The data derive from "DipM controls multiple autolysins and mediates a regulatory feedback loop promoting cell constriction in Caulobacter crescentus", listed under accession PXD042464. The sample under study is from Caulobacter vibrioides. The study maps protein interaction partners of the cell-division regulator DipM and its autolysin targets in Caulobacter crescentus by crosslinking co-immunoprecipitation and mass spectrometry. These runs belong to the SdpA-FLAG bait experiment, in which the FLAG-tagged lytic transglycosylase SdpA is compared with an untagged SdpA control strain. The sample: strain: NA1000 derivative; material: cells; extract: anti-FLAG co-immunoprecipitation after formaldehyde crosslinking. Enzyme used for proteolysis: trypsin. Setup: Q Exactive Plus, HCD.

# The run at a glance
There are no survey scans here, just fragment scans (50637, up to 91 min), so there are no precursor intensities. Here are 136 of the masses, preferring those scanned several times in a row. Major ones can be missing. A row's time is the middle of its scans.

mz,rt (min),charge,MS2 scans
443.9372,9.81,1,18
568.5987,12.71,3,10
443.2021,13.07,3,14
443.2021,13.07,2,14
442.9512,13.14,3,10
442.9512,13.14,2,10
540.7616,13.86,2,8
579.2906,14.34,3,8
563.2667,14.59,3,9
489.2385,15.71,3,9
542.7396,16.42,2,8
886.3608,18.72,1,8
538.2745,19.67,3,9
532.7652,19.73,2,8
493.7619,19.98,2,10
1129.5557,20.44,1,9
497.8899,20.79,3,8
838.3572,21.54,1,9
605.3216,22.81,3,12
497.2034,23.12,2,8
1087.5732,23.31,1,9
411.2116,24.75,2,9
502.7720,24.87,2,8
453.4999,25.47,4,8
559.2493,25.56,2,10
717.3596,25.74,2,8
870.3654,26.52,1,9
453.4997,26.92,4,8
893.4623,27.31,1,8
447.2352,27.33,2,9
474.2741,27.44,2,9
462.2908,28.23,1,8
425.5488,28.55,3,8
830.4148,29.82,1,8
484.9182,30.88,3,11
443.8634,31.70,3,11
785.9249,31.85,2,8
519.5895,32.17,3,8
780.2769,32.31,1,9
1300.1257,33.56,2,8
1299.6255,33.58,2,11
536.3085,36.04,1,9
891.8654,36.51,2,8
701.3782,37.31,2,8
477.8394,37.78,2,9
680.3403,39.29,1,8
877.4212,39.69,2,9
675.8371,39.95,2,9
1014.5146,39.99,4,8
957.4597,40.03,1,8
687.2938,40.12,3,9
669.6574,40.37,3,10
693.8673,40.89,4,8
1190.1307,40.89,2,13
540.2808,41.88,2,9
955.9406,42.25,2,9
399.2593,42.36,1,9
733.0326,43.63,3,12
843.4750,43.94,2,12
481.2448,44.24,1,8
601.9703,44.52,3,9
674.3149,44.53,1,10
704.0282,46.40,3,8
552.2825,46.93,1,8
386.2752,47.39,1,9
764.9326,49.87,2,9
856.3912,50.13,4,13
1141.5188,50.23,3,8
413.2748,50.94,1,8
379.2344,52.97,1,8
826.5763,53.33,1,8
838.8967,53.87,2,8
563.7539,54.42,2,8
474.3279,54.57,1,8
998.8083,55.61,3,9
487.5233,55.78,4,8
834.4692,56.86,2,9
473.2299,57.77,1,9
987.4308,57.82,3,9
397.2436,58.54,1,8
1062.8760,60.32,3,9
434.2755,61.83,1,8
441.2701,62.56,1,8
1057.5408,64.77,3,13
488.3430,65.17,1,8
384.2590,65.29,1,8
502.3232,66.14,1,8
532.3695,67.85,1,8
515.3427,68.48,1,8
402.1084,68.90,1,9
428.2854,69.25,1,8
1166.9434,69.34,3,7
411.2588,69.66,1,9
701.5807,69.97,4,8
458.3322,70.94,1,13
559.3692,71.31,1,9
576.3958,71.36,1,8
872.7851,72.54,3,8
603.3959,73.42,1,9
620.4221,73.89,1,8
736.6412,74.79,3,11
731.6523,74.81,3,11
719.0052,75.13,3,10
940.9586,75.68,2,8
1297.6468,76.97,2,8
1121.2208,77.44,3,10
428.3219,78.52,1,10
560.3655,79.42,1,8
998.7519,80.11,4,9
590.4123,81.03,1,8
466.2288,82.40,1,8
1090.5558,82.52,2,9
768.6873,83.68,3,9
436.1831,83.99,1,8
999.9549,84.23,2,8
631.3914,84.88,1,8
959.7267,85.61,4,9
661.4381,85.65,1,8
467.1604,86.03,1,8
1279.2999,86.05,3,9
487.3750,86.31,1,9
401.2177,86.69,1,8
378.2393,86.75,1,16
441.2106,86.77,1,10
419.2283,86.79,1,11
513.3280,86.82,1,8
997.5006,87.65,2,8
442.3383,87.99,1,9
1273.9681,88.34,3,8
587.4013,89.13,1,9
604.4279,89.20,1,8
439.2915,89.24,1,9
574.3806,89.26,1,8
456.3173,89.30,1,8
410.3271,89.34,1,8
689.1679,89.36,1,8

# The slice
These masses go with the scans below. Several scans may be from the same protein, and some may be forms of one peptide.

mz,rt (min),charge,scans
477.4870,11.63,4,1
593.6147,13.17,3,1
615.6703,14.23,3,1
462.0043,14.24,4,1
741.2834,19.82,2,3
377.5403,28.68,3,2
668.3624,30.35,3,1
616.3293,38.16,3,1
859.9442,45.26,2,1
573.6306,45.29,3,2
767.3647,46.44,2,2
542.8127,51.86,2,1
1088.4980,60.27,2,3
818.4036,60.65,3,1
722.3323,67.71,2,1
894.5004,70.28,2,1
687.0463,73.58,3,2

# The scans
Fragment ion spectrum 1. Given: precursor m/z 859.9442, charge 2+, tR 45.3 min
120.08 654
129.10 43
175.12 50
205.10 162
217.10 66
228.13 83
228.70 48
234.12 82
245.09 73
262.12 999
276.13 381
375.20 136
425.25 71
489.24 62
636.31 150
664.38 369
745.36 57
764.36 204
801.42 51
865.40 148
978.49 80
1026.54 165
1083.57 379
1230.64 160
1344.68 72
Ranked matches: {"FNINFGPQHPAAHGVL": "99%"}
Fragment matches:
m/z 425.25: y4
m/z 664.38: y7
m/z 801.42: y8
m/z 1026.54: y10
m/z 1083.57: y11
m/z 1230.64: y12
m/z 1344.68: y13
m/z 262.12: b2
m/z 375.20: b3
m/z 489.24: b4
m/z 636.31: b5
m/z 245.09: b2-NH3
m/z 234.12: a2
m/z 205.10: FG internal
m/z 228.13: NI internal
m/z 120.08: imm F

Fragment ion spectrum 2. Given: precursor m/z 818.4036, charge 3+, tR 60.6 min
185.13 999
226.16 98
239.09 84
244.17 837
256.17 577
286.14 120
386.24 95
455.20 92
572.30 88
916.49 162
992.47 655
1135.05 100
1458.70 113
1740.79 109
Ranked matches: {"AIAVDPGYHAYGGFYWLDAAAPK": "90%"}
Fragment matches:
m/z 244.17: y2
m/z 386.24: y4
m/z 572.30: y6
m/z 1458.70: y13
m/z 992.47: y18²⁺
m/z 185.13: b2
m/z 256.17: b3
m/z 226.16: y2-H2O
m/z 286.14: AVD internal
m/z 455.20: PGYH internal

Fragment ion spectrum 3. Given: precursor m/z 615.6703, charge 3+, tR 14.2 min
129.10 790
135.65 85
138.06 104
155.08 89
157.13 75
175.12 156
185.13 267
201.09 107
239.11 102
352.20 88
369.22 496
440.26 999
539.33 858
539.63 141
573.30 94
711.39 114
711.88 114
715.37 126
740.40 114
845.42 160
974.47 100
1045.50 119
Ranked matches: {"KTHGPVLSEDNKVAPPR": "90%"}
Fragment matches:
m/z 175.12: y1
m/z 369.22: y3
m/z 440.26: y4
m/z 539.33: y5
m/z 711.39: y13²⁺
m/z 352.20: y3-NH3
m/z 155.08: GP internal
m/z 239.11: TH internal

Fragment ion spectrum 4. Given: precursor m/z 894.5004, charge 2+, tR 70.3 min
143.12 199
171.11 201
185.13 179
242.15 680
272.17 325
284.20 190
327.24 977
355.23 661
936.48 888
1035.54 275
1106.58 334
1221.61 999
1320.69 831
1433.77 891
Ranked matches: {"LAGILVDAVSETFTVPR": "99%"}
Fragment matches:
m/z 272.17: y2
m/z 936.48: y8
m/z 1035.54: y9
m/z 1106.58: y10
m/z 1221.61: y11
m/z 1320.69: y12
m/z 1433.77: y13
m/z 185.13: b2
m/z 242.15: b3
m/z 355.23: b4
m/z 327.24: a4
m/z 143.12: GI-CO internal
m/z 171.11: GI internal
m/z 284.20: GIL internal

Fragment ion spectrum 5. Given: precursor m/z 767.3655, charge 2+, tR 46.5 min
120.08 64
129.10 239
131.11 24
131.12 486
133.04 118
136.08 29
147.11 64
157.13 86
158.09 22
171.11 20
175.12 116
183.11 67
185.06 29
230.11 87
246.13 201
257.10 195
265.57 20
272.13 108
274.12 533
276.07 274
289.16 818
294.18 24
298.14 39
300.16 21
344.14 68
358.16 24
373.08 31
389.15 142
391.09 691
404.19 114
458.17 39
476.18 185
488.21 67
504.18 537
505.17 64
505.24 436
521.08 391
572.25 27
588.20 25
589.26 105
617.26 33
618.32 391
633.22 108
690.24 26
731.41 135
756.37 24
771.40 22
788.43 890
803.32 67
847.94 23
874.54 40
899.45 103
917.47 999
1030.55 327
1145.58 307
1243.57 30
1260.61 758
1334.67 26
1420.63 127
Ranked matches: {"IC(+57.02)DDIEGLITDNR": "99%"}
Fragment matches:
m/z 175.12: y1
m/z 289.16: y2
m/z 404.19: y3
m/z 505.24: y4
m/z 618.32: y5
m/z 731.41: y6
m/z 788.43: y7
m/z 917.47: y8
m/z 1030.55: y9
m/z 1145.58: y10
m/z 1260.61: y11
m/z 1420.63: y12
m/z 274.12: b2
m/z 389.15: b3
m/z 504.18: b4
m/z 617.26: b5
m/z 803.32: b7
m/z 158.09: y1-NH3
m/z 272.13: y2-NH3
m/z 488.21: y4-NH3
m/z 771.40: y7-NH3
m/z 1243.57: y11-NH3
m/z 246.13: a2
m/z 476.18: a4
m/z 589.26: a5
m/z 171.11: GL internal
m/z 276.07: C(+57.02)D internal
m/z 300.16: IEG internal
m/z 344.14: DDI internal
m/z 358.16: DIE internal
m/z 391.09: C(+57.02)DD internal
m/z 133.04: imm C(cam)

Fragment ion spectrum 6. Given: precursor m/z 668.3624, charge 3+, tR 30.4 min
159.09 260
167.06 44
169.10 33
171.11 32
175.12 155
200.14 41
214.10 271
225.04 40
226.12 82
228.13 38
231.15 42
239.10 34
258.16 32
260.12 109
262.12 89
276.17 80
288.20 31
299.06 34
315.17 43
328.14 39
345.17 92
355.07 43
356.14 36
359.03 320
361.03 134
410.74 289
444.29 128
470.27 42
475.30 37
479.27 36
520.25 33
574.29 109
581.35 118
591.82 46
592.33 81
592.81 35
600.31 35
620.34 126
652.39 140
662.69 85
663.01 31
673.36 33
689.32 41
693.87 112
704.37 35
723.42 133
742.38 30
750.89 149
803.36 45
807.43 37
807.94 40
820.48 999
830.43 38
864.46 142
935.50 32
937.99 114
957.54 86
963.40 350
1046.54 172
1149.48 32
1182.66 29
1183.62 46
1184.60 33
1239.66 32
Ranked matches: {"KFNINFGPQHPAAHGVLR": "99%"}
Fragment matches:
m/z 175.12: y1
m/z 288.20: y2
m/z 444.29: y4
m/z 581.35: y5
m/z 652.39: y6
m/z 723.42: y7
m/z 820.48: y8
m/z 410.74: y8²⁺
m/z 957.54: y9
m/z 479.27: y9²⁺
m/z 1182.66: y11
m/z 591.82: y11²⁺
m/z 1239.66: y12
m/z 620.34: y12²⁺
m/z 693.87: y13²⁺
m/z 750.89: y14²⁺
m/z 807.43: y15²⁺
m/z 864.46: y16²⁺
m/z 937.99: y17²⁺
m/z 276.17: b2
m/z 1046.54: b9
m/z 742.38: y14-NH3²⁺
m/z 258.16: b2-H2O
m/z 600.31: b5-NH3
m/z 662.69: precursor-NH3³⁺
m/z 169.10: PA internal
m/z 200.14: NI-CO internal
m/z 226.12: PQ internal
m/z 228.13: NI internal
m/z 262.12: FN internal
m/z 807.94: y15²⁺ isotope

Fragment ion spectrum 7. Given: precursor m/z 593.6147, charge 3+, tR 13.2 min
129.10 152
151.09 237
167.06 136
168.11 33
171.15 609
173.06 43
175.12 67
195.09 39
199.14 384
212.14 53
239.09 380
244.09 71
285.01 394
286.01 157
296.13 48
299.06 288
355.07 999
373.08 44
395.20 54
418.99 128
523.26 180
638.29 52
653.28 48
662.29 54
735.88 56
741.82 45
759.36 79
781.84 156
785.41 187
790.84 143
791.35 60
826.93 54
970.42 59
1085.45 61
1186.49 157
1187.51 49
Ranked matches: {"VVVTGHTDTSGSDAYNR": "99%"}
Fragment matches:
m/z 175.12: y1
m/z 523.26: y4
m/z 638.29: y5
m/z 970.42: y9
m/z 1085.45: y10
m/z 1186.49: y11
m/z 790.84: y15²⁺
m/z 199.14: b2
m/z 653.28: y12-H2O²⁺
m/z 781.84: y15-H2O²⁺
m/z 171.15: a2
m/z 296.13: TGH internal
m/z 395.20: VTGH internal

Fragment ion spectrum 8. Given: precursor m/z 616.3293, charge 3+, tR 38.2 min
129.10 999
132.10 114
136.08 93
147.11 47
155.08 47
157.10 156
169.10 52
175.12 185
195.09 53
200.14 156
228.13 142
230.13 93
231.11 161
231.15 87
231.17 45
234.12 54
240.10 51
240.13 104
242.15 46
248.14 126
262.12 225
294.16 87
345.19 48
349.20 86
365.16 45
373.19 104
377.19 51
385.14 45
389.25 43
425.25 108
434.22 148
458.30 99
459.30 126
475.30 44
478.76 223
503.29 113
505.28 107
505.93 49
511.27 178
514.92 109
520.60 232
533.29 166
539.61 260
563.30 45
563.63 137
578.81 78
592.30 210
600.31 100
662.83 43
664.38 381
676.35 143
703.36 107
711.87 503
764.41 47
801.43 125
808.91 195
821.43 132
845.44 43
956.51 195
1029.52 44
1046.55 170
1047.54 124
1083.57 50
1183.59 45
Relative to scan 1, this peptide measures about 128.09 Da heavier. Recurring here: that scan's y4, y7, y8 and y11. Moved by the same mass: scan 1's b3 to 503.29 (b4 here), b5 to 764.41 (b6 here).
Ranked matches: {"KFNINFGPQHPAAHGVL": "99%"}
Fragment matches:
m/z 132.10: y1
m/z 231.17: y2
m/z 425.25: y4
m/z 664.38: y7
m/z 801.43: y8
m/z 1083.57: y11
m/z 503.29: b4
m/z 764.41: b6
m/z 821.43: b7
m/z 1046.55: b9
m/z 1183.59: b10
m/z 592.30: b10²⁺
m/z 676.35: b12²⁺
m/z 711.87: b13²⁺
m/z 808.91: b15²⁺
m/z 373.19: b3-NH3
m/z 600.31: b5-NH3
m/z 1029.52: b9-NH3
m/z 703.36: b13-NH3²⁺
m/z 475.30: a4
m/z 240.13: PAA internal
m/z 294.16: HGV internal
m/z 377.19: HPAA internal
m/z 434.22: QHPA internal
m/z 533.29: PAAHGV internal

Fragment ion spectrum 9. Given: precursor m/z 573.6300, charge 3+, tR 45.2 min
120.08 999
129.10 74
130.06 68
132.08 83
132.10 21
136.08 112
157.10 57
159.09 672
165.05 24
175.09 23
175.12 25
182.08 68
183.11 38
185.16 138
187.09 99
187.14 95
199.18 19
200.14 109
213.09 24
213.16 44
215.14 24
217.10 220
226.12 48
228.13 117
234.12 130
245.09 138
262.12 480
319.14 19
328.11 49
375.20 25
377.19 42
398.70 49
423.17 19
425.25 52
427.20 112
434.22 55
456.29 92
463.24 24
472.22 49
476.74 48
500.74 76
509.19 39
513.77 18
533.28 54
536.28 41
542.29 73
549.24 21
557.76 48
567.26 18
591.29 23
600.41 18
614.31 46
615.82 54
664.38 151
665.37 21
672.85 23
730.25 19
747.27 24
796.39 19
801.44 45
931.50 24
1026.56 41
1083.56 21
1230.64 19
The same neutral mass as scan 1, in a different charge state and at about the same time. Recurring here: scan 1's b2, b3, y4, y7, y8, y10, y11 and y12.
Ranked matches: {"FNINFGPQHPAAHGVL": "99%"}
Fragment matches:
m/z 132.10: y1
m/z 425.25: y4
m/z 664.38: y7
m/z 801.44: y8
m/z 1026.56: y10
m/z 513.77: y10²⁺
m/z 1083.56: y11
m/z 542.29: y11²⁺
m/z 1230.64: y12
m/z 615.82: y12²⁺
m/z 672.85: y13²⁺
m/z 262.12: b2
m/z 375.20: b3
m/z 213.16: y2-H2O
m/z 245.09: b2-NH3
m/z 472.22: b4-NH3
m/z 234.12: a2
m/z 129.10: GV-CO internal
m/z 157.10: GV internal
m/z 200.14: NI-CO internal
m/z 226.12: PQ internal
m/z 228.13: NI internal
m/z 319.14: NFG internal
m/z 377.19: HPAA internal
m/z 434.22: QHPA internal
m/z 533.28: PAAHGV internal
m/z 120.08: imm F

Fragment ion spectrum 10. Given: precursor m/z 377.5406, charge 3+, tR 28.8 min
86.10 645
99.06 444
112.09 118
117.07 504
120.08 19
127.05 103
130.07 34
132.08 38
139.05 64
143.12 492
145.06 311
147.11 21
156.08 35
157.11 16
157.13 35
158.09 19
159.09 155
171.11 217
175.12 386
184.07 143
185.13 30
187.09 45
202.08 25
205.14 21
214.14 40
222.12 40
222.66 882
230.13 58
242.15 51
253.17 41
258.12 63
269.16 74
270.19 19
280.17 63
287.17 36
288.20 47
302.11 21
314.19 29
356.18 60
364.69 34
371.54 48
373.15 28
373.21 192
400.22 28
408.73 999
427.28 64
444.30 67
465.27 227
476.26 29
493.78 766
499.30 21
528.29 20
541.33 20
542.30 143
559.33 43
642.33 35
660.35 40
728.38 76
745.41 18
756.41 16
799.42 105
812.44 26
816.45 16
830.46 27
Ranked matches: {"GSGIAWDLRR": "99%"}
Fragment matches:
m/z 175.12: y1
m/z 444.30: y3
m/z 222.66: y3²⁺
m/z 559.33: y4
m/z 280.17: y4²⁺
m/z 745.41: y5
m/z 373.21: y5²⁺
m/z 816.45: y6
m/z 408.73: y6²⁺
m/z 465.27: y7²⁺
m/z 493.78: y8²⁺
m/z 145.06: b2
m/z 202.08: b3
m/z 157.11: y1-H2O
m/z 158.09: y1-NH3
m/z 314.19: y2-NH3
m/z 427.28: y3-NH3
m/z 214.14: y3-NH3²⁺
m/z 542.30: y4-NH3
m/z 728.38: y5-NH3
m/z 364.69: y5-NH3²⁺
m/z 799.42: y6-NH3
m/z 400.22: y6-NH3²⁺
m/z 528.29: y9-H2O²⁺
m/z 127.05: b2-H2O
m/z 184.07: b3-H2O
m/z 117.07: a2
m/z 371.54: precursor-H2O³⁺
m/z 143.12: GI-CO internal
m/z 157.13: IA-CO internal
m/z 171.11: GI internal
m/z 185.13: IA internal
m/z 230.13: AW-CO internal
m/z 242.15: GIA internal
m/z 258.12: AW internal
m/z 270.19: LR internal
m/z 302.11: WD internal
m/z 373.15: AWD internal
m/z 86.10: imm L/I
m/z 112.09: imm R-NH3
m/z 159.09: imm W

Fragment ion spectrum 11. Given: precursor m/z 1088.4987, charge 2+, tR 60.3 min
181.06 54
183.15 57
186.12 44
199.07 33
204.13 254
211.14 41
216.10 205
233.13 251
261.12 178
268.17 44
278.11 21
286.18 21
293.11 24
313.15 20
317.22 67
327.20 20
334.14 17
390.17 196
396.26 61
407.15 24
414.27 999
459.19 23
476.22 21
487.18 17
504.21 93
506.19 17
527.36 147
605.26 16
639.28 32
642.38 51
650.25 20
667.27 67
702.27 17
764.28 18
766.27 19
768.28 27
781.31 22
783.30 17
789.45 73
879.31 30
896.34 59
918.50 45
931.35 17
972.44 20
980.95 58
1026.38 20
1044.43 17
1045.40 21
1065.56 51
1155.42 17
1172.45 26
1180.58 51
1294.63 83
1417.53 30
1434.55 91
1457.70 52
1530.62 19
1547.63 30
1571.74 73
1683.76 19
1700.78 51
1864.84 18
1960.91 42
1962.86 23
Ranked matches: {"SQPYENYNDFEFDIPLGK": "99%"}
Fragment matches:
m/z 204.13: y2
m/z 317.22: y3
m/z 414.27: y4
m/z 527.36: y5
m/z 642.38: y6
m/z 789.45: y7
m/z 918.50: y8
m/z 1065.56: y9
m/z 1180.58: y10
m/z 1294.63: y11
m/z 1457.70: y12
m/z 1571.74: y13
m/z 1700.78: y14
m/z 1960.91: y16
m/z 980.95: y16²⁺
m/z 216.10: b2
m/z 313.15: b3
m/z 476.22: b4
m/z 605.26: b5
m/z 186.12: y2-H2O
m/z 396.26: y4-H2O
m/z 1683.76: y14-NH3
m/z 972.44: y16-NH3²⁺
m/z 199.07: b2-NH3
m/z 459.19: b4-NH3
m/z 702.27: b6-NH3
m/z 183.15: IP-CO internal
m/z 211.14: IP internal
m/z 233.13: PY-CO internal
m/z 261.12: PY internal
m/z 268.17: PLG internal
m/z 278.11: NY internal
m/z 293.11: YE internal
m/z 390.17: PYE internal
m/z 407.15: YEN internal
m/z 504.21: PYEN internal
m/z 506.19: NDFE internal
m/z 667.27: PYENY internal
m/z 781.31: PYENYN internal

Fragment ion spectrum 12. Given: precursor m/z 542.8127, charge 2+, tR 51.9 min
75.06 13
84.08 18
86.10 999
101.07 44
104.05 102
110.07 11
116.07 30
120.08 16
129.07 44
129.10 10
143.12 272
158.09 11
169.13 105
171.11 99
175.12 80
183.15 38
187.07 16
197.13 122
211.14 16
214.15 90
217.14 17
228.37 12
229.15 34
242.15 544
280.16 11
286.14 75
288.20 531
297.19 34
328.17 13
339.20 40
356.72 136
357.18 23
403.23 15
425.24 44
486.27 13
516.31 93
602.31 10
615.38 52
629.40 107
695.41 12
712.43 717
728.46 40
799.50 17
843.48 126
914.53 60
Ranked matches: {"GAIMPVIDLR": "99%"}
Fragment matches:
m/z 175.12: y1
m/z 288.20: y2
m/z 403.23: y3
m/z 516.31: y4
m/z 615.38: y5
m/z 712.43: y6
m/z 356.72: y6²⁺
m/z 843.48: y7
m/z 129.07: b2
m/z 242.15: b3
m/z 158.09: y1-NH3
m/z 695.41: y6-NH3
m/z 101.07: a2
m/z 214.15: a3
m/z 169.13: PV-CO internal
m/z 197.13: PV internal
m/z 328.17: MPV internal
m/z 425.24: PVID internal
m/z 86.10: imm L/I
m/z 104.05: imm M

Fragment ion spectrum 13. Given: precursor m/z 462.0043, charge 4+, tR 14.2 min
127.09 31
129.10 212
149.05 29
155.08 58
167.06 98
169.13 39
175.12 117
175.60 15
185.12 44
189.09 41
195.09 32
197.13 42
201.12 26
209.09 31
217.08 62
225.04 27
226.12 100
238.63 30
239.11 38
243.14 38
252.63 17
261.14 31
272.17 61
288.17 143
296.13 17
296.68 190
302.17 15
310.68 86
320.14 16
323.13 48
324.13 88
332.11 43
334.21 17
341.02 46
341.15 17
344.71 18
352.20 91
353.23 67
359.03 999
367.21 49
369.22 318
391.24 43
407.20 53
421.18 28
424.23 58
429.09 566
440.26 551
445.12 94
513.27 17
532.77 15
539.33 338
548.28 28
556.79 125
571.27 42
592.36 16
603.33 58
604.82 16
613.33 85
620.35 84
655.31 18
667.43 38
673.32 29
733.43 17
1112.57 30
The same neutral mass as scan 3, at another charge and at about the same time. Shared peaks include that scan's y1, y3, y4 and y5.
Ranked matches: {"KTHGPVLSEDNKVAPPR": "99%"}
Fragment matches:
m/z 175.12: y1
m/z 272.17: y2
m/z 369.22: y3
m/z 185.12: y3²⁺
m/z 440.26: y4
m/z 539.33: y5
m/z 667.43: y6
m/z 334.21: y6²⁺
m/z 391.24: y7²⁺
m/z 513.27: y9²⁺
m/z 1112.57: y10
m/z 556.79: y10²⁺
m/z 613.33: y11²⁺
m/z 367.21: b3
m/z 424.23: b4
m/z 261.14: b5²⁺
m/z 620.35: b6
m/z 310.68: b6²⁺
m/z 733.43: b7
m/z 532.77: b10²⁺
m/z 352.20: y3-NH3
m/z 548.28: y10-NH3²⁺
m/z 604.82: y11-NH3²⁺
m/z 175.60: b3-NH3²⁺
m/z 407.20: b4-NH3
m/z 252.63: b5-NH3²⁺
m/z 603.33: b6-NH3
m/z 302.17: b6-NH3²⁺
m/z 592.36: a6
m/z 127.09: GP-CO internal
m/z 155.08: GP internal
m/z 169.13: PV-CO internal
m/z 189.09: SE-CO internal
m/z 195.09: HG internal
m/z 197.13: PV internal
m/z 201.12: LS internal
m/z 217.08: SE internal
m/z 239.11: TH internal
m/z 243.14: NK internal
m/z 296.13: THG internal
m/z 332.11: SED internal

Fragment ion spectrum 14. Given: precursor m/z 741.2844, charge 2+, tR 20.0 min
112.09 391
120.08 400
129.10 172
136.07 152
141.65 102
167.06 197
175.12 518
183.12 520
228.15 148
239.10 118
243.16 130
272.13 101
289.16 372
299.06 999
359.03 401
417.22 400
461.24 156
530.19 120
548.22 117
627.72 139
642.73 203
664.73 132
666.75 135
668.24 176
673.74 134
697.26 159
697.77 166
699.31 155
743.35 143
Ranked matches: none found

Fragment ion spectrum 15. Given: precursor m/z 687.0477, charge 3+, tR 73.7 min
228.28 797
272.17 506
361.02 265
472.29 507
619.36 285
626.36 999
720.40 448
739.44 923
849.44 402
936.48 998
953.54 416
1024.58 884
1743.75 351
Against scan 4, this peptide measures about 271.14 Da heavier. Shared peaks include scan 4's y2 and y8. Moved by the same mass: that scan's b4 to 626.36 (b6 here).
Ranked matches: {"DRLAGILVDAVSETFTVPR": "99%"}
Fragment matches:
m/z 272.17: y2
m/z 472.29: y4
m/z 619.36: y5
m/z 720.40: y6
m/z 849.44: y7
m/z 936.48: y8
m/z 626.36: b6
m/z 739.44: b7
m/z 953.54: b9
m/z 1024.58: b10

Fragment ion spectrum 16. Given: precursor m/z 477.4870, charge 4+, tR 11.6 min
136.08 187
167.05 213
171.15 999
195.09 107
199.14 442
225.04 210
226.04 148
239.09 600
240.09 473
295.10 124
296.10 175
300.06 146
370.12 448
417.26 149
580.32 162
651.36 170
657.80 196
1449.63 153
Ranked matches: {"VVVTGHTDTSGSDAYNRK": "90%"}
Fragment matches:
m/z 417.26: y3
m/z 580.32: y4
m/z 651.36: y5
m/z 657.80: y12²⁺
m/z 199.14: b2
m/z 171.15: a2
m/z 195.09: GH internal
m/z 136.08: imm Y

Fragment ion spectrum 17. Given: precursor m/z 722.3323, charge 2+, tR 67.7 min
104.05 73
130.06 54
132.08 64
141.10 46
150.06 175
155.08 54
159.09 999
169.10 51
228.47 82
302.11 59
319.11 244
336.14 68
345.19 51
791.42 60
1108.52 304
Ranked matches: {"APGFPHLAAMDWM": "85%", "another sequence or form": "15%"}
Fragment matches:
m/z 150.06: y1
m/z 336.14: y2
m/z 169.10: b2
m/z 791.42: b8
m/z 1108.52: b11
m/z 141.10: a2
m/z 155.08: PG internal
m/z 302.11: DW internal
m/z 104.05: imm M
m/z 159.09: imm W

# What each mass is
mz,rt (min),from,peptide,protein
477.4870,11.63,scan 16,VVVTGHTDTSGSDAYNRK,Peptidoglycan-associated outer membrane lipoprotein (A0A0H3C7T2)
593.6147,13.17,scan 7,VVVTGHTDTSGSDAYNR,Peptidoglycan-associated outer membrane lipoprotein (A0A0H3C7T2)
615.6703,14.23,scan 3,KTHGPVLSEDNKVAPPR,nuoD
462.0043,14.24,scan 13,KTHGPVLSEDNKVAPPR,nuoD
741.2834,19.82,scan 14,unknown,-
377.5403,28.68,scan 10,GSGIAWDLRR,nuoD
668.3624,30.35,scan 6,KFNINFGPQHPAAHGVLR,nuoD
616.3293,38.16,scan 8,KFNINFGPQHPAAHGVL,nuoD
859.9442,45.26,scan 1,FNINFGPQHPAAHGVL,nuoD
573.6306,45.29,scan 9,FNINFGPQHPAAHGVL,nuoD
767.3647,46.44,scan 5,IC(+57.02)DDIEGLITDNR,nuoD
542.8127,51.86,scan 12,GAIMPVIDLR,Chemotaxis protein cheW (A0A0H3C4M8)
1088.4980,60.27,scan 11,SQPYENYNDFEFDIPLGK,nuoD
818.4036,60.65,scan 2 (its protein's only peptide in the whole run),AIAVDPGYHAYGGFYWLDAAAPK,peptidoglycan lytic exotransglycosylase (A0A0H3CDC9) (rests on one peptide)
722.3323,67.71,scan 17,APGFPHLAAMDWM,nuoD
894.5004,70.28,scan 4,LAGILVDAVSETFTVPR,Chemotaxis protein cheW (A0A0H3C4M8)
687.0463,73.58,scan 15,DRLAGILVDAVSETFTVPR,Chemotaxis protein cheW (A0A0H3C4M8)

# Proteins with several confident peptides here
- Scans 1, 3, 5, 6, 8, 9, 10, 11, 13 and 17: 8 peptides of NADH-quinone oxidoreductase subunit D (nuoD, Q9A6X4). These scans cover residues 12-29, 187-199, 228-255, 286-302 and 361-373 of its 398 residues.
- Scans 4, 12 and 15: 3 peptides of Chemotaxis protein cheW (CCNA_00803, A0A0H3C4M8). These scans cover residues 56-65 and 88-106 of its 151 residues.
- Scans 7 and 16: 2 peptides of Peptidoglycan-associated outer membrane lipoprotein (CCNA_00784, A0A0H3C7T2). These scans cover residues 334-351 of its 407 residues.